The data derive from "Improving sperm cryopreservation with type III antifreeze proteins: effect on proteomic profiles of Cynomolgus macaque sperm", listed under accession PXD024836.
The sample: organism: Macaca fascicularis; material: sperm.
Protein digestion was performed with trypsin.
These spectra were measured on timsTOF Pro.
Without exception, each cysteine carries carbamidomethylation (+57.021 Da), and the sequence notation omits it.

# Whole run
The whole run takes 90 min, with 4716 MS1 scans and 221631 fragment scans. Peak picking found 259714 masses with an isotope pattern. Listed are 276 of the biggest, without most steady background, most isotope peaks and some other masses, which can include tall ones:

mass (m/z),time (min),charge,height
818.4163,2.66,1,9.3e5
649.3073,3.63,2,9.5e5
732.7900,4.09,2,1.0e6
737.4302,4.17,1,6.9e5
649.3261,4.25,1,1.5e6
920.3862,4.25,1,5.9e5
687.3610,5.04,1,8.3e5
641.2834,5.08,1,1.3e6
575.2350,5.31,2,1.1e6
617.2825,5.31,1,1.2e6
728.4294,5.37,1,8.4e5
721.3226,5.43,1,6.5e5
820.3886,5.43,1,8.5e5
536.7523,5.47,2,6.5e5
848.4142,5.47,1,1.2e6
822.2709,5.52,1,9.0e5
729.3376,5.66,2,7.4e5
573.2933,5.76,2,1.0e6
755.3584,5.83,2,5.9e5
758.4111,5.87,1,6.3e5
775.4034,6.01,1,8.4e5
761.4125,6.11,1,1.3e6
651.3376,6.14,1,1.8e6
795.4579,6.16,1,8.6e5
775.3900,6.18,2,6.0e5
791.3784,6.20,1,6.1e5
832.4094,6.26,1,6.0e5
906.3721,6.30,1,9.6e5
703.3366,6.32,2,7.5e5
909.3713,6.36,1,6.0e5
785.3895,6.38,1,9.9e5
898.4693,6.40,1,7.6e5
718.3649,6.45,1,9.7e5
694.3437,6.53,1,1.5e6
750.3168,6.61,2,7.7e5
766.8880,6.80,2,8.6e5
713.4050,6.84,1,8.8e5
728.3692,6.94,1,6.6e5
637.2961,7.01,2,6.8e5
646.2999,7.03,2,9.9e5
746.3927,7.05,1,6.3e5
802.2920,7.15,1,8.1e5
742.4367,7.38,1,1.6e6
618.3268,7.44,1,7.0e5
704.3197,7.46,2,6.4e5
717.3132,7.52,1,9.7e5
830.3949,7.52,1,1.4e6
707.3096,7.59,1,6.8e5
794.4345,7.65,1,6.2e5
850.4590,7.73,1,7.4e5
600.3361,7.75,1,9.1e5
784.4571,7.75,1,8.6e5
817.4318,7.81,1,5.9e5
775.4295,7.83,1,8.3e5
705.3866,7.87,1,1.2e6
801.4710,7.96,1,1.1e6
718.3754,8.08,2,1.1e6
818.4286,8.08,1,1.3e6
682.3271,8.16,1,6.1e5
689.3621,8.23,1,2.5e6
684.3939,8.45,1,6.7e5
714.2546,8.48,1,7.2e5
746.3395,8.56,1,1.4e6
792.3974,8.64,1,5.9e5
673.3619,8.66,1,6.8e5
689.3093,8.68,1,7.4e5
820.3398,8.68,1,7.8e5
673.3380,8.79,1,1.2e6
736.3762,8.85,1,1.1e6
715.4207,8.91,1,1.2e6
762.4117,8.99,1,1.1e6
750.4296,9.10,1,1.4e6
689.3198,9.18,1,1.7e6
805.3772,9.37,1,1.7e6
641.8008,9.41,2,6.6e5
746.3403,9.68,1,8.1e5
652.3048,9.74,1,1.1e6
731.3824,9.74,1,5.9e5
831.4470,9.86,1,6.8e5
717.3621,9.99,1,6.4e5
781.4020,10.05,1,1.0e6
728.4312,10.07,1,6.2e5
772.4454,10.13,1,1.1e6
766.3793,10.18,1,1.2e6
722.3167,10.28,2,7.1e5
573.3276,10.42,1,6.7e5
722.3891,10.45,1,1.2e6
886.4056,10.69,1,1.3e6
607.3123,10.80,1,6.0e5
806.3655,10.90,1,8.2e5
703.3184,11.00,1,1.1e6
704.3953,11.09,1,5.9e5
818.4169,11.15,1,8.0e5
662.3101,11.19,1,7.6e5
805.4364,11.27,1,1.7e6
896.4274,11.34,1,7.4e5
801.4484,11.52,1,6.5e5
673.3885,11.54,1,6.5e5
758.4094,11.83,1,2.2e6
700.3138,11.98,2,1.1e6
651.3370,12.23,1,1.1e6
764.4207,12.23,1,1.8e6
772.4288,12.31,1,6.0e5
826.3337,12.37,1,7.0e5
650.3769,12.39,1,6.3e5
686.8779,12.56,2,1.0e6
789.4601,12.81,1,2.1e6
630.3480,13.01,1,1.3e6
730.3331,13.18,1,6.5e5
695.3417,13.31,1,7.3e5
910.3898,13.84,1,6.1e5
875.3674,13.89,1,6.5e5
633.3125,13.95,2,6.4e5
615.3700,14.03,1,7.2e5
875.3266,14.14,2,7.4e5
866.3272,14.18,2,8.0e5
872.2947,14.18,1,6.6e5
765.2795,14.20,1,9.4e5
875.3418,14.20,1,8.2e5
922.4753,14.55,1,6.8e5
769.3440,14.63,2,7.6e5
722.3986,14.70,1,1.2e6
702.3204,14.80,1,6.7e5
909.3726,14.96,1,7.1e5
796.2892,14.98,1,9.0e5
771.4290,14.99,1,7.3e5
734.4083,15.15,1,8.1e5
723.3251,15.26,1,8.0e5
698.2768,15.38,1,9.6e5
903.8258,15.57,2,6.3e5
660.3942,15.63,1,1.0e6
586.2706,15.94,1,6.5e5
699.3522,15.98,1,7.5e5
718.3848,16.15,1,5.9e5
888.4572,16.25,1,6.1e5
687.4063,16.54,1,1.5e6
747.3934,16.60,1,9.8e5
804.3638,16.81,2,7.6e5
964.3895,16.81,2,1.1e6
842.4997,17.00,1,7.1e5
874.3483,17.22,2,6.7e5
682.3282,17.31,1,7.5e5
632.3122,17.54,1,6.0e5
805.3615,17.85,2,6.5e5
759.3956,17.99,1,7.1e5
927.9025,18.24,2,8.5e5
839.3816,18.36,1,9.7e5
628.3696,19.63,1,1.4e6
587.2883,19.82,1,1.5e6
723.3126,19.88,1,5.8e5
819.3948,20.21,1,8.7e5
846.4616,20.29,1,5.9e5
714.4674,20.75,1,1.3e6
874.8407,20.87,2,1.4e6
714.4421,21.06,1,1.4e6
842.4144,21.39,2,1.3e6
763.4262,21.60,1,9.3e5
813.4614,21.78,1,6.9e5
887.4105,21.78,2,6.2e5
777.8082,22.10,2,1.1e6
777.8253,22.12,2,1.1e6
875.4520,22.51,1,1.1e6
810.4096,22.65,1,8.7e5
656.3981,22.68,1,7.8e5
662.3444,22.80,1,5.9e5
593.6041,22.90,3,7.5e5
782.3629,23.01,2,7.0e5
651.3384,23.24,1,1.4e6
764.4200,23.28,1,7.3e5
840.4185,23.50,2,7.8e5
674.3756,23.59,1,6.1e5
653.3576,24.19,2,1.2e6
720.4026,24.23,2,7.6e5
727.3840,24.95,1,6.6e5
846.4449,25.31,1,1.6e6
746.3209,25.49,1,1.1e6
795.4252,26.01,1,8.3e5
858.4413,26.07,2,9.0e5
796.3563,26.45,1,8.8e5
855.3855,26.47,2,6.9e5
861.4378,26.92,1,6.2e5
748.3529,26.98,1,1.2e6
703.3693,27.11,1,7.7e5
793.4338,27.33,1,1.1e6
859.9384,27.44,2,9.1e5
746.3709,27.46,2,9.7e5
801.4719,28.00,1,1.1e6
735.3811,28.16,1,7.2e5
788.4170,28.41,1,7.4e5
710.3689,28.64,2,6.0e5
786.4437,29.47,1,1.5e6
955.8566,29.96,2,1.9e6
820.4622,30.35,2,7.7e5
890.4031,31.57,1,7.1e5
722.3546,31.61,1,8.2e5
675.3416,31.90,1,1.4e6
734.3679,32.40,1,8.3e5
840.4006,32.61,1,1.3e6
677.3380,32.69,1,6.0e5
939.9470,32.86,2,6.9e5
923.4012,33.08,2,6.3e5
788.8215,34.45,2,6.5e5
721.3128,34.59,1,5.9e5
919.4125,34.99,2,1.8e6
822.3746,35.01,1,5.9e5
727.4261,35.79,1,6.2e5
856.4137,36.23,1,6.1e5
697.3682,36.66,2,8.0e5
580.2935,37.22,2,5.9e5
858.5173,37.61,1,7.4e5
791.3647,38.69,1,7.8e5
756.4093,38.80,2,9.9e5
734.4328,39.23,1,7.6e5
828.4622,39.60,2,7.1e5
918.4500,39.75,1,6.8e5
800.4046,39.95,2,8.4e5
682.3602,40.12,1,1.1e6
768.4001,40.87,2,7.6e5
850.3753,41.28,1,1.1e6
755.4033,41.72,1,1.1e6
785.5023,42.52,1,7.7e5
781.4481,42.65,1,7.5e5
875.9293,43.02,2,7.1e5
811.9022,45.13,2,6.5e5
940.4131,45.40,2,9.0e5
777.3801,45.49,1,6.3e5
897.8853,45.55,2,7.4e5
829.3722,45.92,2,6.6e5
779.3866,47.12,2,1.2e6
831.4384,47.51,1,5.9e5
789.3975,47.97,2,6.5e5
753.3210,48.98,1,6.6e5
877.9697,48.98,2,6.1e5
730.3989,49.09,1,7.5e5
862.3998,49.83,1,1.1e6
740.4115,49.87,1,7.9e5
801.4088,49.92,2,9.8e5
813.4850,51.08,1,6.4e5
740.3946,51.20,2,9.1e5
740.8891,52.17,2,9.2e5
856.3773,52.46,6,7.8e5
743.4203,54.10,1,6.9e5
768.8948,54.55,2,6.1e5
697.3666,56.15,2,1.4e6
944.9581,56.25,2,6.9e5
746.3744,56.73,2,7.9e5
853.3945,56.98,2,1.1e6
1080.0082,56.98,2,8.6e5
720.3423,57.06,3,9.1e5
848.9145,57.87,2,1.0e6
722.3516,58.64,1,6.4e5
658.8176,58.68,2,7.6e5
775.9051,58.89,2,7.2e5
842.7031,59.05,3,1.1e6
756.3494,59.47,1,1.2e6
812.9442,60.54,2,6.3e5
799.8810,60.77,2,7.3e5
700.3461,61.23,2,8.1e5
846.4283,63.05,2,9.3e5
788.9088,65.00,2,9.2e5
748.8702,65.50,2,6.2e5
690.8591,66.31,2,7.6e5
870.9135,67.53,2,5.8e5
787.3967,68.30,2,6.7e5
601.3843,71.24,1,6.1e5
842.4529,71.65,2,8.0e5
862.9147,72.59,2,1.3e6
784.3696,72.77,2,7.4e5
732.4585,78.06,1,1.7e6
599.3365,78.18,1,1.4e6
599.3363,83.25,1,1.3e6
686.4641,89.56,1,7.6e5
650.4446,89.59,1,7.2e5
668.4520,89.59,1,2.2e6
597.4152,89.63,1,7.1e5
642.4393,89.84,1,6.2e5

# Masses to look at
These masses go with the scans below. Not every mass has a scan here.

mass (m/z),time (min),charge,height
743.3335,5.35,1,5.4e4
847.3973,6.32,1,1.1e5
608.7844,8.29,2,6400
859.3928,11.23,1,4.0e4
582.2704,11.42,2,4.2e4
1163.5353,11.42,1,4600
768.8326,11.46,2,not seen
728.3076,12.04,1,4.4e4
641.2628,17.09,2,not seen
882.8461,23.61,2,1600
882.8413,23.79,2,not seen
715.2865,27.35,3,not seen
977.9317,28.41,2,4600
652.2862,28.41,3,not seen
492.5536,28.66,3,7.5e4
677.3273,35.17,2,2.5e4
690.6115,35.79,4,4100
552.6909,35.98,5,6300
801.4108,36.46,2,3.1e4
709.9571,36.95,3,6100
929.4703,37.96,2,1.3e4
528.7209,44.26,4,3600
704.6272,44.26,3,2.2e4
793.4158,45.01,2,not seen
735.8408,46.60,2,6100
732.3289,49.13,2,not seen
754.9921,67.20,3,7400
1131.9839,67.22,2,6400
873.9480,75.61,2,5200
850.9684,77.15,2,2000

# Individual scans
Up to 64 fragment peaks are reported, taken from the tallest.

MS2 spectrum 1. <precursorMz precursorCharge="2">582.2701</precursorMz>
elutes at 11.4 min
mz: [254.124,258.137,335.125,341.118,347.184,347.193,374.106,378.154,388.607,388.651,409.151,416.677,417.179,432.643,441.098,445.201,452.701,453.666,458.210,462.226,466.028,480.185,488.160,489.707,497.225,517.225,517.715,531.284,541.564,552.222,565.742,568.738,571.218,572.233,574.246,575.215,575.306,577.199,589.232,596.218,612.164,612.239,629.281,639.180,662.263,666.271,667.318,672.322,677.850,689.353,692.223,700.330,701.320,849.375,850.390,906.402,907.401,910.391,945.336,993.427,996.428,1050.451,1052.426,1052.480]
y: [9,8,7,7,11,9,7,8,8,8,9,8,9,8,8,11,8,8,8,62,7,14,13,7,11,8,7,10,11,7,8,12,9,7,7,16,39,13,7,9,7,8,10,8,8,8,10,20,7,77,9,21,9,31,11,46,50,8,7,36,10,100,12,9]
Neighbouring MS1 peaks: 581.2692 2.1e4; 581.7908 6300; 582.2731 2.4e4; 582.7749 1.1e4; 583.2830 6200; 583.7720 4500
Marked peaks:
- y10, 1050.451
- y6, 689.353
- y4, 462.226
- y8 M+1, 907.401
- y8, 906.402
- y5, 575.306
- y9, 993.427
- y7, 849.375
- y6-NH3, 672.322
- y9++, 497.225
- y4-NH3, 445.201
- b6-H2O, 571.218
- y3, 347.193
- y10-NH3++, 517.225
- b3, 258.137
- y7-NH3++, 416.677
- b6, 589.232
Putative peptide: IGSGCNLDTAR
Probability correct: 99%

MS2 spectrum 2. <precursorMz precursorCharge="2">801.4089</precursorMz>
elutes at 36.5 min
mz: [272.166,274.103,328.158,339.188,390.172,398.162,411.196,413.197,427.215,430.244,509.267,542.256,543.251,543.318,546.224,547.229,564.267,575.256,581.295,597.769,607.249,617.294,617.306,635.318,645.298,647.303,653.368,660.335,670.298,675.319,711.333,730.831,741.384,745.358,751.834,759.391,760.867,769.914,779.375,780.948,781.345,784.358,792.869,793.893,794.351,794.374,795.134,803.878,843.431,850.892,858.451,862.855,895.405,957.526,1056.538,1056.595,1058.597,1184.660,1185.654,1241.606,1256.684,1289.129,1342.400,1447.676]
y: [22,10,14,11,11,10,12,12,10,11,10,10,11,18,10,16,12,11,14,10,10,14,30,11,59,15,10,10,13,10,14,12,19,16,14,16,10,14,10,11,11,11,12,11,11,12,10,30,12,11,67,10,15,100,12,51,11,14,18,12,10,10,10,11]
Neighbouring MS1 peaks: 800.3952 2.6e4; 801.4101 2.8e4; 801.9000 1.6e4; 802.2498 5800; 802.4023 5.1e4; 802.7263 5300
Marked peaks:
- y9, 957.526
- y8, 858.451
- b7, 645.298
- y10, 1056.595
- a7, 617.306
- y2, 272.166
- y7-H2O, 741.384
- y5, 543.318
- y11 M+1, 1185.654
- y7, 759.391
- internal-GAAQ, 328.158
- b7-CH4SO, 581.295
- y11, 1184.660
- b9, 843.431
- b13-H2O, 1241.606
- y4, 430.244
- b6, 546.224
Putative peptide: AM(ox)GAAQVVVTDLSAPR
Probability correct: 90%

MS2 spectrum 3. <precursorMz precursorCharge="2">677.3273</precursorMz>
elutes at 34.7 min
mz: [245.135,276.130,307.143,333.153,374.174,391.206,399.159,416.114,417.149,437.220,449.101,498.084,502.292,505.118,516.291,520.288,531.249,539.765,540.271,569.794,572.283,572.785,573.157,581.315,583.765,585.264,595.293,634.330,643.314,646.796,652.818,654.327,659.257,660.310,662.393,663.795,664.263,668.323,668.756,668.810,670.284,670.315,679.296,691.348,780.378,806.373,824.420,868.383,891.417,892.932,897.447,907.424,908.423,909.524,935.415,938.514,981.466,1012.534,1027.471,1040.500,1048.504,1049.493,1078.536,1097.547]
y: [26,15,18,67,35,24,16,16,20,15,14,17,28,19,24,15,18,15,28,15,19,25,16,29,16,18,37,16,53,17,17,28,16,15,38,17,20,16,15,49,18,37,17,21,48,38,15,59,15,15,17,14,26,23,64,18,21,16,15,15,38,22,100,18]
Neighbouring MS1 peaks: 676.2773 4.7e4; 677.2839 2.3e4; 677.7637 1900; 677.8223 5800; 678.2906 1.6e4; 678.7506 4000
Marked peaks:
- y9, 1078.536
- b3, 333.153
- y5, 643.314
- precursor-NH3++, 668.810
- y6, 780.378
- y10-NH3++, 595.293
- b9-H2O++, 540.271
- y7, 908.423
- y3, 417.149
- y9-NH3++, 531.249
- b9, 1097.547
- precursor-H2O++, 668.323
- b2, 276.130
- b7, 824.420
- y7-NH3, 891.417
- y9++, 539.765
Putative peptide: FQGLQHLLCTH
Probability correct: 90%

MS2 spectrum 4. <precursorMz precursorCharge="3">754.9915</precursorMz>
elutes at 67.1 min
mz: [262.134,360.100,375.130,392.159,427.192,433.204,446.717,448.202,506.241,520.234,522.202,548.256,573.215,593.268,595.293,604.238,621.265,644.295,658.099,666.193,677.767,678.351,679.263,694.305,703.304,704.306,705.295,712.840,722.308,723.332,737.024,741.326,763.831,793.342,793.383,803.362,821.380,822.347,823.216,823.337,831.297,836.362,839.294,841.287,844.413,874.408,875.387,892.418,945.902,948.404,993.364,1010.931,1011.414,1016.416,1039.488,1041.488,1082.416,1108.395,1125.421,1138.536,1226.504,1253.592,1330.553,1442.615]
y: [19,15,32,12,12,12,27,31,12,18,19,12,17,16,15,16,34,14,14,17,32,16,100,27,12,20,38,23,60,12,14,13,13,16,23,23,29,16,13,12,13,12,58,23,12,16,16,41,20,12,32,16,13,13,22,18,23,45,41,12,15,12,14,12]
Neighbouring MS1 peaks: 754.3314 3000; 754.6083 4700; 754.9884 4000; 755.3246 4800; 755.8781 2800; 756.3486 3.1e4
Marked peaks:
- y6, 679.263
- b6, 722.308
- y7, 839.294
- y9-NH3, 1108.395
- y9, 1125.421
- b8, 892.418
- b6-NH3, 705.295
- internal-MEN, 375.130
- y8-NH3, 993.364
- y11-NH3++, 677.767
- y4, 448.202
- b7, 821.380
- a7, 793.383
- b12++, 712.840
- b7-H2O, 803.362
- b9, 1039.488
- b6-H2O, 704.306
- y2, 262.134
- b8-NH3, 875.387
- y10-NH3++, 604.238
- b8-H2O, 874.408
- b11, 1253.592
- internal-AFVD, 433.204
- y14-NH3++, 836.362
- b10, 1138.536
- y12, 1442.615
Putative peptide: TVMENFVAFVDK(carb)CCAADDK
Probability correct: 90%

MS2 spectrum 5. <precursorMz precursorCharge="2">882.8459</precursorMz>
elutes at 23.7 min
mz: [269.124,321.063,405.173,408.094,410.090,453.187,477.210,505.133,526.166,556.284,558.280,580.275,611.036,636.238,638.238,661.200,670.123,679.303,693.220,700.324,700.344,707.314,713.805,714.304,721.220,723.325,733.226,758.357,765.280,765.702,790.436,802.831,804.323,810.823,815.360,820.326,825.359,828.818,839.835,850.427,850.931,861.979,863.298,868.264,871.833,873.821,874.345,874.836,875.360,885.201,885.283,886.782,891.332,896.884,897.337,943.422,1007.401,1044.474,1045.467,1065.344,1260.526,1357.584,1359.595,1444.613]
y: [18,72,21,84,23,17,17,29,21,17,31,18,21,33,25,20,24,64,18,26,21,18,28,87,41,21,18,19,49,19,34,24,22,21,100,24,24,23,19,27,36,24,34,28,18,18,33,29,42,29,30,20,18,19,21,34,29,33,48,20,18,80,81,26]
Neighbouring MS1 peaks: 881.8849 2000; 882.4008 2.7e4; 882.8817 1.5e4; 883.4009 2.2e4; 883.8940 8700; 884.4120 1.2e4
Marked peaks:
- y7, 815.360
- y13-NH3++, 714.304
- b3, 408.094
- y12, 1357.584
- b2, 321.063
- y12++, 679.303
- b6, 721.220
- y8, 943.422
- y9, 1044.474
- precursor-NH3++, 874.345
- y13-H2O++, 713.805
- y13, 1444.613
- y14++, 802.831
- y6, 700.344
- b9, 1065.344
- y11, 1260.526
- precursor-H2O++, 873.821
- y4, 556.284
Putative peptide: CCSPSETQDGSFSFR
Probability correct: 99%

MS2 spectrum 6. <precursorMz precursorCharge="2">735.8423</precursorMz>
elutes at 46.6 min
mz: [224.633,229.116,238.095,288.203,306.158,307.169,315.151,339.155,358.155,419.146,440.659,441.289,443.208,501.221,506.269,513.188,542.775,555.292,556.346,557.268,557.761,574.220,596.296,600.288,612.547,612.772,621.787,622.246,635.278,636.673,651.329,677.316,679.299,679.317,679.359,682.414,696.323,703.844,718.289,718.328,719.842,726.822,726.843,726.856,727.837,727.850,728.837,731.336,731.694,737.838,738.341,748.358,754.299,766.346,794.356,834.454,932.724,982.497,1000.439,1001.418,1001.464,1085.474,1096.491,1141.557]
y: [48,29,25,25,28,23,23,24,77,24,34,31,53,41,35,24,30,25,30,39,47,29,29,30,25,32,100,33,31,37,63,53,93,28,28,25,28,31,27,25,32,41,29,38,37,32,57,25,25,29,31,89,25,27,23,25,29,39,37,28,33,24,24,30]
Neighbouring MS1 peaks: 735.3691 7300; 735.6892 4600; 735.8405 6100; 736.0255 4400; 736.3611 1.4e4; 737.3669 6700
Marked peaks:
- y10++, 621.787
- y11++, 679.299
- y6, 748.358
- b3, 358.155
- y5, 677.316
- y7++, 443.208
- y9++, 557.268
- y8, 1000.439
- y10-H2O++, 612.772
- precursor-H2O++, 726.843
- b2, 229.116
- y2, 288.203
- y6-NH3, 731.336
- y9-NH3, 1096.491
- b7, 794.356
Putative peptide: LDEIDHAEMELR
Probability correct: 99%

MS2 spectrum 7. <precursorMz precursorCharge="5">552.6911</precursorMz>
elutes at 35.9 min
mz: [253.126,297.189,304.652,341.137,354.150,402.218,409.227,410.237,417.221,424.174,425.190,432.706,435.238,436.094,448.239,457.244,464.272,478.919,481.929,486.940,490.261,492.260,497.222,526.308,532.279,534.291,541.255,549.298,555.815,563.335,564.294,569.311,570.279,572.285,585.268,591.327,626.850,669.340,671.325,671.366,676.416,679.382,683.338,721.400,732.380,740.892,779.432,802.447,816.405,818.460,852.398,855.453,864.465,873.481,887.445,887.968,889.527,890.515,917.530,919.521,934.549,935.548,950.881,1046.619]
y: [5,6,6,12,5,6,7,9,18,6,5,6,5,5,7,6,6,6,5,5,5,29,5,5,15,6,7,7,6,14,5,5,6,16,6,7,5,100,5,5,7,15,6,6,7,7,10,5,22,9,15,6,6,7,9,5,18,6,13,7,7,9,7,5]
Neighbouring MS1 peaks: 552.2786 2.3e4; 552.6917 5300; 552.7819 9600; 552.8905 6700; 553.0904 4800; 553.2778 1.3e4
Marked peaks:
- y5, 669.340
- b4, 492.260
- y6, 816.405
- internal-PYR, 417.221
- a8, 889.527
- y4, 572.285
- b10-NH3++, 563.335
- b8, 917.530
- b7, 818.460
- y7, 887.445
- y3, 409.227
- b5, 591.327
- internal-PNETV, 541.255
- precursor-NH3^5, 549.298
- y2, 253.126
Putative peptide: RPTHVINVKPNETVWTAFPYRPH
Probability correct: 90%

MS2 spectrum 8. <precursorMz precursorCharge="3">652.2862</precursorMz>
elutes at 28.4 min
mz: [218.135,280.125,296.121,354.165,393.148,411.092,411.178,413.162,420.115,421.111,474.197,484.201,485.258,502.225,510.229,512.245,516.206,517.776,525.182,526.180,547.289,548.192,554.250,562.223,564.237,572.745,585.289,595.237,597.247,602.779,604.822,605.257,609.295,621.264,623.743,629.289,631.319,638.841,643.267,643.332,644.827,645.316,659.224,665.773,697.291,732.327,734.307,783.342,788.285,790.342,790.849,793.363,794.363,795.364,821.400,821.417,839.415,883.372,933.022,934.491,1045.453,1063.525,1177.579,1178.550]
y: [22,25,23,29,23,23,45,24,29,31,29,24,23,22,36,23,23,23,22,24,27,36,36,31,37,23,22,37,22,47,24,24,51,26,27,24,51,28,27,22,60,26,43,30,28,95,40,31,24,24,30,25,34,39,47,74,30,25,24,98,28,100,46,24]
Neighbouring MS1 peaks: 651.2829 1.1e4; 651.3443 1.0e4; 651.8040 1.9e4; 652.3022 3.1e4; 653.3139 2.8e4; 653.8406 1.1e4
Marked peaks:
- y13++, 732.327
- y5, 609.295
- b7-H2O, 734.307
- y7, 795.364
- y9++, 510.229
- b5-H2O, 474.197
- y4, 512.245
Putative peptide: AGTFDPYPSHSADPYMAK
Probability correct: 90%

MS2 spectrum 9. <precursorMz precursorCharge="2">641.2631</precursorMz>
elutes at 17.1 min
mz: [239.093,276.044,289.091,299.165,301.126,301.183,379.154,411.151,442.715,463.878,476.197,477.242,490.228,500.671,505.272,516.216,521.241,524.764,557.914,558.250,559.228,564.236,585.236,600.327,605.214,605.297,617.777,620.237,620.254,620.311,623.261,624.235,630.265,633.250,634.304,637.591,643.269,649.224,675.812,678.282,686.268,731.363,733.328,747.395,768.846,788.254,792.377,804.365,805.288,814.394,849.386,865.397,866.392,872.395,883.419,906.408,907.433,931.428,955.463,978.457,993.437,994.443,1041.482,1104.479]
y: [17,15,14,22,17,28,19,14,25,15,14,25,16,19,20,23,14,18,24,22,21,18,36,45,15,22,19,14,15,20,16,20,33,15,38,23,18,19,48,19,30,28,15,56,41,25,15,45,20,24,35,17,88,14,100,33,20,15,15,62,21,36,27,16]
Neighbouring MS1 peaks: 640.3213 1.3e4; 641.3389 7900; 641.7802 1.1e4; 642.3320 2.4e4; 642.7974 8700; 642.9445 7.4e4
Marked peaks:
- y7, 906.408
- y4, 477.242
- b6-NH3, 788.254
- y5, 605.297
- y8, 993.437
- b6, 805.288
- y9-NH3, 1104.479
- b2, 289.091
Putative peptide: CQSDWQCLGK
Probability correct: 45%

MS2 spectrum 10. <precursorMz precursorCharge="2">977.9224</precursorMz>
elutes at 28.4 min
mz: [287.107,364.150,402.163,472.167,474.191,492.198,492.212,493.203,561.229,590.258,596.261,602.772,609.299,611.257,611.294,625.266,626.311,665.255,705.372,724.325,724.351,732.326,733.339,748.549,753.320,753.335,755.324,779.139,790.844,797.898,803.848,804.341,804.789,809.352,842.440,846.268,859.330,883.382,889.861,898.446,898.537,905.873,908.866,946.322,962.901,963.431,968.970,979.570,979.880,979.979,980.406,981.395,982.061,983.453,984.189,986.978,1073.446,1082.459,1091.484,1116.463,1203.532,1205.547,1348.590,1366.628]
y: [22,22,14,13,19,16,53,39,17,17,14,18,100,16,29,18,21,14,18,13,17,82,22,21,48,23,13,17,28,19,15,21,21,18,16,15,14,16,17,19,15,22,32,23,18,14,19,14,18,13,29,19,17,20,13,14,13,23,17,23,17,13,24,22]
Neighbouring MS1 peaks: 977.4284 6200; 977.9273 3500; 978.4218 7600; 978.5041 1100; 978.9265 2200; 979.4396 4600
Marked peaks:
- y5, 609.299
- y13++, 732.326
- y12-H2O, 1348.590
- b5-H2O, 474.191
- y11, 1203.532
- b5, 492.198
- y6, 724.325
- b10, 1073.446
Putative peptide: AGTFDPYPSHSADPYMAK
Probability correct: 90%

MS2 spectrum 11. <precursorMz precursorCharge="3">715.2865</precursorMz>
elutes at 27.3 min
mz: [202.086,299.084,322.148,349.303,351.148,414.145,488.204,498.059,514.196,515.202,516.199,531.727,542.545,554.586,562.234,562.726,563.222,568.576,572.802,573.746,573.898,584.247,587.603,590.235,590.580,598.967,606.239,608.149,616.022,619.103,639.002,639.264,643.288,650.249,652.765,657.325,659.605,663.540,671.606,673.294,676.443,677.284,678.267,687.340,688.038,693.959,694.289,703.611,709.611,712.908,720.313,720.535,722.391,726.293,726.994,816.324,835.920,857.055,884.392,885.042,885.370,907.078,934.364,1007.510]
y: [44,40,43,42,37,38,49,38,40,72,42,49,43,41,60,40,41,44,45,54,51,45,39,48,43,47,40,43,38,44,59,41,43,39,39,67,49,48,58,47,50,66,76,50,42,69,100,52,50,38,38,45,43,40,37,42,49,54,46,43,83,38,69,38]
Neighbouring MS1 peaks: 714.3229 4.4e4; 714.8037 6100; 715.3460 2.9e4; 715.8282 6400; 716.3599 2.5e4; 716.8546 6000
Marked peaks:
- y9++, 562.234
- precursor-NH3+++, 709.611
- a2, 202.086
- b4, 514.196
- b11++, 652.765
Putative peptide: DNFHYWASPEGSM(diox)HFMR
Probability correct: 20%
Not ruled out: DNFHYWASPEGSMHFM(diox)R (5%)
The peaks do not settle the modification site.

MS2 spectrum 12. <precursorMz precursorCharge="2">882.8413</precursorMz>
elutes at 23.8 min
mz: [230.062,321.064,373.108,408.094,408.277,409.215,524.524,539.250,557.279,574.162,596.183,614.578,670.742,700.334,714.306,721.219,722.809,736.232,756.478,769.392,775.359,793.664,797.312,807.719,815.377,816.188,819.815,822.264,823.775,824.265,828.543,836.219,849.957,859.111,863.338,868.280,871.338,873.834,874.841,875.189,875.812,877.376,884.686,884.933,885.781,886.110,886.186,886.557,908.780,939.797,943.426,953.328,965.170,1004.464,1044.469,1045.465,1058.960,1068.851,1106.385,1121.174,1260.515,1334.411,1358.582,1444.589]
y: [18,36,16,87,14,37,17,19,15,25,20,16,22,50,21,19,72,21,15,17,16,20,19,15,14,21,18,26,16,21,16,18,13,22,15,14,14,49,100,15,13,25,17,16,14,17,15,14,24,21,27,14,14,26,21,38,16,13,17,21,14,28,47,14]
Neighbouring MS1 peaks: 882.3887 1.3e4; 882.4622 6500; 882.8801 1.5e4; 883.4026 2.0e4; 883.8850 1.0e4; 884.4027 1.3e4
Same precursor as scan 5 and at about the same time. Recurring here: that scan's b2, b3, b6, y6, y8, y9 and y11.
Marked peaks:
- b3, 408.094
- y13++, 722.809
- y6, 700.334
- precursor-H2O++, 873.834
- y3, 409.215
- b2, 321.064
- y8, 943.426
- b7, 822.264
- b5-H2O, 574.162
- y13-NH3++, 714.306
- y9, 1044.469
- b6, 721.219
- y4-NH3, 539.250
- y11, 1260.515
Putative peptide: CCSPSETQDGSFSFR
Probability correct: 99%

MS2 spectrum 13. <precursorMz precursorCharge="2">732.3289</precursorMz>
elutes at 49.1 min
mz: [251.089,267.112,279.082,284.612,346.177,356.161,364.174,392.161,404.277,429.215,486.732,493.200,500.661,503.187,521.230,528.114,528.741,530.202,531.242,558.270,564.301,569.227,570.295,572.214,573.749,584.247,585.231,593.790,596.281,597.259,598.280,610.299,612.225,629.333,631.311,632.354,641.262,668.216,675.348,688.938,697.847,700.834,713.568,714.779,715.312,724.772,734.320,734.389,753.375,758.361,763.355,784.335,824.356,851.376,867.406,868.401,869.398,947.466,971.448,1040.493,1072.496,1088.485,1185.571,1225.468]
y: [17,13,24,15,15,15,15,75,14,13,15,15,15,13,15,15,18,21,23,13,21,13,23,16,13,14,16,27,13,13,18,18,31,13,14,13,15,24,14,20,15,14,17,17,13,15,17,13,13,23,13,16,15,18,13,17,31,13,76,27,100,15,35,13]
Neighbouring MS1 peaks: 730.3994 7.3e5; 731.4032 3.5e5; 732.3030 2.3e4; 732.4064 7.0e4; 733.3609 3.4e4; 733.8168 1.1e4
Marked peaks:
- y9, 1072.496
- y8, 971.448
- b3, 392.161
- y10, 1185.571
- b2, 279.082
- a2, 251.089
- internal-MIT, 346.177
- b4, 493.200
- a3, 364.174
- b4-CH4SO, 429.215
- y7-NH3, 867.406
Putative peptide: M(ox)MITSQDVLHSW
Probability correct: 20%
Not ruled out: MM(ox)ITSQDVLHSW (15%)
The peaks do not settle the modification site.

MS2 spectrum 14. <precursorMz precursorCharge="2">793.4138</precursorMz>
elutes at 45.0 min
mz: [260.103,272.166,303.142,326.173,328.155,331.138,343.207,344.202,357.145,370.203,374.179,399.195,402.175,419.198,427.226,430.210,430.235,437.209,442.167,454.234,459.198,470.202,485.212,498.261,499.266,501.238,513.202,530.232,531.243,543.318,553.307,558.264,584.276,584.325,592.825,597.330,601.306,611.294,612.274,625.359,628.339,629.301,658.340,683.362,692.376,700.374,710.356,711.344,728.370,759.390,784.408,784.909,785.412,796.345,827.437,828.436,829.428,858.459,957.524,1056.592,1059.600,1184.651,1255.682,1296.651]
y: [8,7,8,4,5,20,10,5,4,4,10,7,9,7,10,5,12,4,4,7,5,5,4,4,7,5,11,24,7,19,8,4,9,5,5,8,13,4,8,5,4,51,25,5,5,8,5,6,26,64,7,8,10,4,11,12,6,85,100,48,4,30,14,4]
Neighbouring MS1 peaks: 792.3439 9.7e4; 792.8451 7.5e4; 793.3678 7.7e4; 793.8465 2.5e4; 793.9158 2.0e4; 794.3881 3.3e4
Compared with scan 2, the neutral mass is about 15.99 Da lighter. Recurring here: that scan's y2, y4, y5, y7, y8, y9, y10 and y11. Moved by the same mass: that scan's b6 to 530.232, b7 to 629.301, b9 to 827.437.
Marked peaks:
- y9, 957.524
- y8, 858.459
- y7, 759.390
- b7, 629.301
- y10, 1056.592
- y11, 1184.651
- b8, 728.370
- y6, 658.340
- b6, 530.232
- b4, 331.138
- y5, 543.318
- y12, 1255.682
- a7, 601.306
- y4, 430.235
- b9 M+1, 828.436
- b9, 827.437
- b6-NH3, 513.202
- a5, 374.179
- precursor-NH3++ M+1, 785.412
- y3, 343.207
- b5, 402.175
- a8, 700.374
- precursor-NH3++, 784.909
- b3, 260.103
- a4, 303.142
- b7-NH3, 612.274
- y2, 272.166
- precursor-H2O++, 784.408
- b8-NH3, 711.344
- internal-GAAQ, 328.155
- b8-H2O, 710.356
- y11++, 592.825
- y14++, 692.376
- y14-H2O++, 683.362
- internal-AAQV, 370.203
- b7-H2O, 611.294
- y3-NH3, 326.173
- y12++, 628.339
- b14-H2O, 1296.651
Putative peptide: AMGAAQVVVTDLSAPR
Probability correct: 99%

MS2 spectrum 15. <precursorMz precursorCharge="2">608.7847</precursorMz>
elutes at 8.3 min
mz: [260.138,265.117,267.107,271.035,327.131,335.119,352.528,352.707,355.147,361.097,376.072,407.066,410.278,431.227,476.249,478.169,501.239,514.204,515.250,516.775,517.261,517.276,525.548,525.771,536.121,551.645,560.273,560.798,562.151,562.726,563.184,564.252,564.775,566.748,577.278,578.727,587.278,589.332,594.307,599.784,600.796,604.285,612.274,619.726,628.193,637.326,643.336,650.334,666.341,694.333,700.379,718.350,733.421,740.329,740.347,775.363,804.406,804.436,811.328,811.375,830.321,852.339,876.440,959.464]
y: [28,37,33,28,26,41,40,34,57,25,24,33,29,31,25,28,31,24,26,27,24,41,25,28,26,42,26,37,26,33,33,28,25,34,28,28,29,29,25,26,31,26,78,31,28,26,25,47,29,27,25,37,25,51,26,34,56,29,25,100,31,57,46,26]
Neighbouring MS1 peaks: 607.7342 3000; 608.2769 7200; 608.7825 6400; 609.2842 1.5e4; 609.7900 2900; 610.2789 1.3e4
Marked peaks:
- y7, 811.375
- y5, 612.274
- a2, 265.117
- b5-H2O, 587.278
- y6, 740.347
- precursor-H2O++, 599.784
Putative peptide: EYLAQGENHR
Probability correct: 50%

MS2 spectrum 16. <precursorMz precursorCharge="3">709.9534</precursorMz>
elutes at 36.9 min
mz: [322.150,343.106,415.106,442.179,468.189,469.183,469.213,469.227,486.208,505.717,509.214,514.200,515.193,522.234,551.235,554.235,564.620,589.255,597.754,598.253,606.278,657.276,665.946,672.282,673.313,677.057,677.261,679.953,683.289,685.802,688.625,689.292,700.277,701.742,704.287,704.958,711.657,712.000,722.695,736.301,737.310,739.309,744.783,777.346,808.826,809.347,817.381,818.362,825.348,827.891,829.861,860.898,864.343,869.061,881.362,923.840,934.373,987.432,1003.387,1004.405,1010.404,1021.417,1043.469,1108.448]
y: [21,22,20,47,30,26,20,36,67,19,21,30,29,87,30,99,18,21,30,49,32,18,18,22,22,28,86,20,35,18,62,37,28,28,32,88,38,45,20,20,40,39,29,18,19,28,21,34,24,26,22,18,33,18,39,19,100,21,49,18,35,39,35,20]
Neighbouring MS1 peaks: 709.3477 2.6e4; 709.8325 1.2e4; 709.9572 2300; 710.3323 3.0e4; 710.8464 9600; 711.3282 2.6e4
Marked peaks:
- b7, 934.373
- y9++, 554.235
- y9-CH4SO++, 522.234
- b5, 677.261
- a4, 486.208
- precursor-CH4SO+++, 688.625
- b8-H2O, 1003.387
- y5, 737.310
- y7, 881.362
- b8, 1021.417
- y3, 469.227
- y8, 1010.404
- y9-CH4SO, 1043.469
- y7-NH3, 864.343
- precursor-NH3+++, 704.287
- y4, 606.278
- y10++, 597.754
- b4, 514.200
- b9-NH3++, 551.235
- y2, 322.150
- y4-NH3, 589.255
- y8++, 505.717
- b8-NH3, 1004.405
Putative peptide: DNFHYWASPEGSMHFM(ox)R
Probability correct: 99%

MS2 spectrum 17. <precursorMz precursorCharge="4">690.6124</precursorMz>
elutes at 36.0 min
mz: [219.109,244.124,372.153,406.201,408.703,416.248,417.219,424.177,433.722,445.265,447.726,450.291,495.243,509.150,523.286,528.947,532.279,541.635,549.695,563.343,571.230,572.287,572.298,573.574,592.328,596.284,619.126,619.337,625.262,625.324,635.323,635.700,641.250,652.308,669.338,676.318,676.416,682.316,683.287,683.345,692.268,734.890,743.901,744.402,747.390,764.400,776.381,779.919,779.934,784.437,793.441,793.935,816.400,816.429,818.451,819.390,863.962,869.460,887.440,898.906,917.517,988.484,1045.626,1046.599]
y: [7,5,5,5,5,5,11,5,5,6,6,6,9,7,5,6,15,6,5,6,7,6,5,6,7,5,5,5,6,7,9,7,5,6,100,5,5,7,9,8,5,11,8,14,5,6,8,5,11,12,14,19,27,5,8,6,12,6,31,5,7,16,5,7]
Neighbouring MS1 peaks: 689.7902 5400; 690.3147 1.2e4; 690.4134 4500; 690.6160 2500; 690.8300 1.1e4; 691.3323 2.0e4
Same neutral mass as scan 7, in a different charge state and at about the same time. The peaks in common include scan 7's b7, b8, y4, y5 and y7.
Marked peaks:
- y5, 669.338
- y7, 887.440
- b14++ M+1, 793.935
- y8, 988.484
- b14++, 793.441
- b13++ M+1, 744.402
- b14-H2O++, 784.437
- b13-H2O++, 734.890
- internal-PYR, 417.219
- b13++, 743.901
- b7, 818.451
- b8, 917.517
- y14+++, 572.287
- y5-NH3, 652.308
- b9, 1045.626
- y6++, 408.703
- y4, 572.298
- y6, 816.429
Putative peptide: RPTHVINVKPNETVWTAFPYRPH
Probability correct: 90%

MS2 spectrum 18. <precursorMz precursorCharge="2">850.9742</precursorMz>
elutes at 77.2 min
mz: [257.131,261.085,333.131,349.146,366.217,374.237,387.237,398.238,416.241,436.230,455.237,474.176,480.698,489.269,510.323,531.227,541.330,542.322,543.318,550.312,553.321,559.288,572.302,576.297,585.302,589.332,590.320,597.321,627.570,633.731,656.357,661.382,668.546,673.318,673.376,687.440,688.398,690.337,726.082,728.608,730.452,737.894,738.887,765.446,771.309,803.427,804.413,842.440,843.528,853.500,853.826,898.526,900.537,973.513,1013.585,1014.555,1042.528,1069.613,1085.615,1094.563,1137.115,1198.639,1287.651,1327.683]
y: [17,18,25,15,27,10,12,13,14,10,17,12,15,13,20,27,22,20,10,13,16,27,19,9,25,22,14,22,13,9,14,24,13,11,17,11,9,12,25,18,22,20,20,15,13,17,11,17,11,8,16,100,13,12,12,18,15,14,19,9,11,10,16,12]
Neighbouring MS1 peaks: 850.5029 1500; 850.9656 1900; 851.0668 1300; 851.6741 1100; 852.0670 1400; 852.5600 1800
Marked peaks:
- y9, 898.526
- y6, 589.332
- y14++, 737.894
- y6-NH3, 572.302
- b7, 803.427
- b9, 1013.585
- b3, 374.237
- y7, 688.398
- b5, 576.297
Putative peptide: ILFSDLNPLVTLGGNK
Probability correct: 75%

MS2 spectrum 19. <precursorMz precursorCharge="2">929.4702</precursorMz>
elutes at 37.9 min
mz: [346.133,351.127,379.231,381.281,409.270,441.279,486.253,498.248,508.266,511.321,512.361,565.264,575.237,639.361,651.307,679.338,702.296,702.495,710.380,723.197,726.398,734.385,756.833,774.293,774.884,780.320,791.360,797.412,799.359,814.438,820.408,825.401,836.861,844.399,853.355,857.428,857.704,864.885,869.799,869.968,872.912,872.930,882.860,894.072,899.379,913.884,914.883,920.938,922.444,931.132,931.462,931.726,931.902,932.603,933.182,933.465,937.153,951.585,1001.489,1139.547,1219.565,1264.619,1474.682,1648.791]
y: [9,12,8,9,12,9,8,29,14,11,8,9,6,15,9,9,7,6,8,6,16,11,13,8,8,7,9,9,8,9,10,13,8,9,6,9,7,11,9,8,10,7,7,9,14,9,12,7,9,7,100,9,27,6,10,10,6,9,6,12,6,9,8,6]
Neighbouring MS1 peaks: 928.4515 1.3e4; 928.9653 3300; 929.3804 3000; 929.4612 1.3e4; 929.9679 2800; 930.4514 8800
Marked peaks:
- y4, 498.248
- b7, 726.398
- b6, 639.361
- b4, 409.270
- a4, 381.281
- y7, 857.428
- y16++, 872.930
- b10, 1001.489
- y11, 1219.565
Putative peptide: LPVVTESSTSPYVTSYK
Probability correct: 85%

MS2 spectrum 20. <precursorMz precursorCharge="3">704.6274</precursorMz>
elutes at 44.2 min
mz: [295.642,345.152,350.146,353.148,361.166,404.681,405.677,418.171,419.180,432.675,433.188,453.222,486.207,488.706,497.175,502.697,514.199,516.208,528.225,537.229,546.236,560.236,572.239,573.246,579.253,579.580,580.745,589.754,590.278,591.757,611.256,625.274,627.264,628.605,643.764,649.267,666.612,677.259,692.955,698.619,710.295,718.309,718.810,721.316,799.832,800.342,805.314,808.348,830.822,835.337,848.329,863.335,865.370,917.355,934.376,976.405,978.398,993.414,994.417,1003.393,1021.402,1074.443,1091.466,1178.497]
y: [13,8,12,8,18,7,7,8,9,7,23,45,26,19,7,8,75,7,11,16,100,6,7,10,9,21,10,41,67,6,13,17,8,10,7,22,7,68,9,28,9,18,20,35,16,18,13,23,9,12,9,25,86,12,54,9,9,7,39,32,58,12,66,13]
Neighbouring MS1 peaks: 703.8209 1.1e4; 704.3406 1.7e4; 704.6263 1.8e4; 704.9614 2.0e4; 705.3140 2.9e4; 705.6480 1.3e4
Relative to scan 16, this peptide measures about 15.98 Da lighter. The peaks in common include scan 16's b4, b5, b7 and b8. Shifted by that mass, divided by the ion's charge: scan 16's y5 to 721.316, y7 to 865.370, y8 to 994.417, y9++ to 546.236, y10++ to 589.754.
Marked peaks:
- y9++, 546.236
- y7, 865.370
- b4, 514.199
- b5, 677.259
- y4, 590.278
- y9, 1091.466
- b8, 1021.402
- b7, 934.376
- y3, 453.222
- y10++, 589.754
- y8, 994.417
- y5, 721.316
- b8-H2O, 1003.393
- precursor-H2O+++, 698.619
- a4, 486.207
- b6, 863.335
- y6, 808.348
- y7++, 433.188
- a5, 649.267
- y12++ M+1, 718.810
- y8-H2O++, 488.706
- y12++, 718.309
- y5++, 361.166
- y11++, 625.274
- y9-H2O++, 537.229
- y13++, 799.832
- y10, 1178.497
- y4++, 295.642
- a6, 835.337
- b7-NH3, 917.355
- y9-NH3, 1074.443
- internal-YW, 350.146
- y10-H2O++, 580.745
- y4-NH3, 573.246
- y8-H2O, 976.405
- b8-NH3++, 502.697
- internal-WAS, 345.152
- a8, 993.414
- y6++, 404.681
- b11-H2O++, 643.764
- b4-NH3, 497.175
Putative peptide: DNFHYWASPEGSMHFMR
Probability correct: 99%

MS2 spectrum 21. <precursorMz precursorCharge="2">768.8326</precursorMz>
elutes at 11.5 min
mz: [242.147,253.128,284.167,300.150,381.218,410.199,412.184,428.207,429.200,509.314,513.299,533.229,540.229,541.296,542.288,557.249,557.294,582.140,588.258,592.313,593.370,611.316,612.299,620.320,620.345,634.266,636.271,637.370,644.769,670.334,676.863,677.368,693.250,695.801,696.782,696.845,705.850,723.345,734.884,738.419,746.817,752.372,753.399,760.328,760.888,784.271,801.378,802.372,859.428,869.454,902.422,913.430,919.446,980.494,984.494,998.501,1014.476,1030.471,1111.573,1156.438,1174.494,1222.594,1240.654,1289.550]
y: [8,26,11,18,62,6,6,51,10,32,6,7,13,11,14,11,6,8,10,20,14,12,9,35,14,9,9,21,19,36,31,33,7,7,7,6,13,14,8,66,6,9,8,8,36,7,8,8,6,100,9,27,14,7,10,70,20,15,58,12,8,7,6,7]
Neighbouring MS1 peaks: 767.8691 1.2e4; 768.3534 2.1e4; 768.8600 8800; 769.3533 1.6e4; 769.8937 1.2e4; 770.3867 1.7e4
Marked peaks:
- y3, 381.218
- y7, 913.430
- y2, 253.128
- y8, 1014.476
- y10++, 644.769
- y5, 593.370
- b9, 1156.438
- b10-NH3++, 634.266
- y10-NH3++, 636.271
- y9, 1174.494
- y6, 753.399
- precursor-NH3++, 760.328
- b6, 784.271
Putative peptide: FTNCTCCIVKPH
Probability correct: 99%

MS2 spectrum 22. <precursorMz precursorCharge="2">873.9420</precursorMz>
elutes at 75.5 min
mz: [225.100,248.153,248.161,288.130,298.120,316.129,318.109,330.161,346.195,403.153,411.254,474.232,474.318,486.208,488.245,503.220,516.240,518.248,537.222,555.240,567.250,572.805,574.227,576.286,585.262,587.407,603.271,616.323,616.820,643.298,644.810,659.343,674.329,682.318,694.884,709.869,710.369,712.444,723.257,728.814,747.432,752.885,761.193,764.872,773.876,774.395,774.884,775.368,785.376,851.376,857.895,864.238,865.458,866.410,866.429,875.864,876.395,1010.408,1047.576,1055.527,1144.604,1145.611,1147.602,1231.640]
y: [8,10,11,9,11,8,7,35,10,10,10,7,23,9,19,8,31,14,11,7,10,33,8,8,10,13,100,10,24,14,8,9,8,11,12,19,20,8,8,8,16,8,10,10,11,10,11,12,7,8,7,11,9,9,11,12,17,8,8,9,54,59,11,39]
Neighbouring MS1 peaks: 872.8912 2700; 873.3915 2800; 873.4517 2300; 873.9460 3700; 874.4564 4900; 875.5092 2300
Marked peaks:
- b5, 603.271
- y9 M+1, 1145.611
- y9, 1144.604
- y10, 1231.640
- b3, 330.161
- y9++, 572.805
- b4, 516.240
- y4, 474.318
- a4, 488.245
- y6, 747.432
- y5, 587.407
- b6-H2O, 682.318
- y2, 248.161
- y12++, 773.876
- y12-H2O++, 764.872
- y10++, 616.323
- b5-H2O, 585.262
Putative peptide: SLEWSPWNCILLTK
Probability correct: 99%

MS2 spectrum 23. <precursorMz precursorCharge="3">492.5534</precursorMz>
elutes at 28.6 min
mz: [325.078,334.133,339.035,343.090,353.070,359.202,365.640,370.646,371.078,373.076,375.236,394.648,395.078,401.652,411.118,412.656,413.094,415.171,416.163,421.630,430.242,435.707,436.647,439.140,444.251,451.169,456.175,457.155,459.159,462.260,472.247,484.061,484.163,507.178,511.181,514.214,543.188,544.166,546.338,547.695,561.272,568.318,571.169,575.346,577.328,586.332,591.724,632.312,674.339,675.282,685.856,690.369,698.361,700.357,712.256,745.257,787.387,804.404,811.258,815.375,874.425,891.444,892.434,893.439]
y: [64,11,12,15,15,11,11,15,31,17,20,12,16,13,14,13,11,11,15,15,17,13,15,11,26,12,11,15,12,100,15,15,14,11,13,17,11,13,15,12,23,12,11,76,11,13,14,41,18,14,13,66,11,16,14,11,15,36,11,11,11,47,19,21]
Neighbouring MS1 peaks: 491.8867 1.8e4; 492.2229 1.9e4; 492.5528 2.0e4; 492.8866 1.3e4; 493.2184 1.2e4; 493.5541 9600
Marked peaks: -
Putative peptide: no confident match

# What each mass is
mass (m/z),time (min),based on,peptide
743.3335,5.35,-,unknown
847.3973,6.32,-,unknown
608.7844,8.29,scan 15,EYLAQGENHR (uncertain)
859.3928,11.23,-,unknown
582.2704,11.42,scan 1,IGSGCNLDTAR
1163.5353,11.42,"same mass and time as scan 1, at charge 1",IGSGCNLDTAR
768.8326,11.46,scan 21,FTNCTCCIVKPH
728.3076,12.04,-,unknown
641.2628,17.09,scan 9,CQSDWQCLGK (only a guess)
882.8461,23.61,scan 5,CCSPSETQDGSFSFR
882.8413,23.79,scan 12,CCSPSETQDGSFSFR
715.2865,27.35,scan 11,DNFHYWASPEGSM(diox)HFMR (only a guess)
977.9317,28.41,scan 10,AGTFDPYPSHSADPYMAK
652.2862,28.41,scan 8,AGTFDPYPSHSADPYMAK
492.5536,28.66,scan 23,unknown
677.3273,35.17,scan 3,FQGLQHLLCTH
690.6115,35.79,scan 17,RPTHVINVKPNETVWTAFPYRPH
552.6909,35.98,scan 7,RPTHVINVKPNETVWTAFPYRPH
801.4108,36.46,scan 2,AM(ox)GAAQVVVTDLSAPR
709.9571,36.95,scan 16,DNFHYWASPEGSMHFM(ox)R
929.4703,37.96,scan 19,LPVVTESSTSPYVTSYK
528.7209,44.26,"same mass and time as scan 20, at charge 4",DNFHYWASPEGSMHFMR
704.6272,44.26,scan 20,DNFHYWASPEGSMHFMR
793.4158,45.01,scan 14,AMGAAQVVVTDLSAPR
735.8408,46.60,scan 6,LDEIDHAEMELR
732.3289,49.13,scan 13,M(ox)MITSQDVLHSW (only a guess)
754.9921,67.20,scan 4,TVMENFVAFVDK(carb)CCAADDK
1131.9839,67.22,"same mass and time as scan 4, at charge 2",TVMENFVAFVDK(carb)CCAADDK
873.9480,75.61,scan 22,SLEWSPWNCILLTK
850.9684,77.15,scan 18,ILFSDLNPLVTLGGNK (uncertain)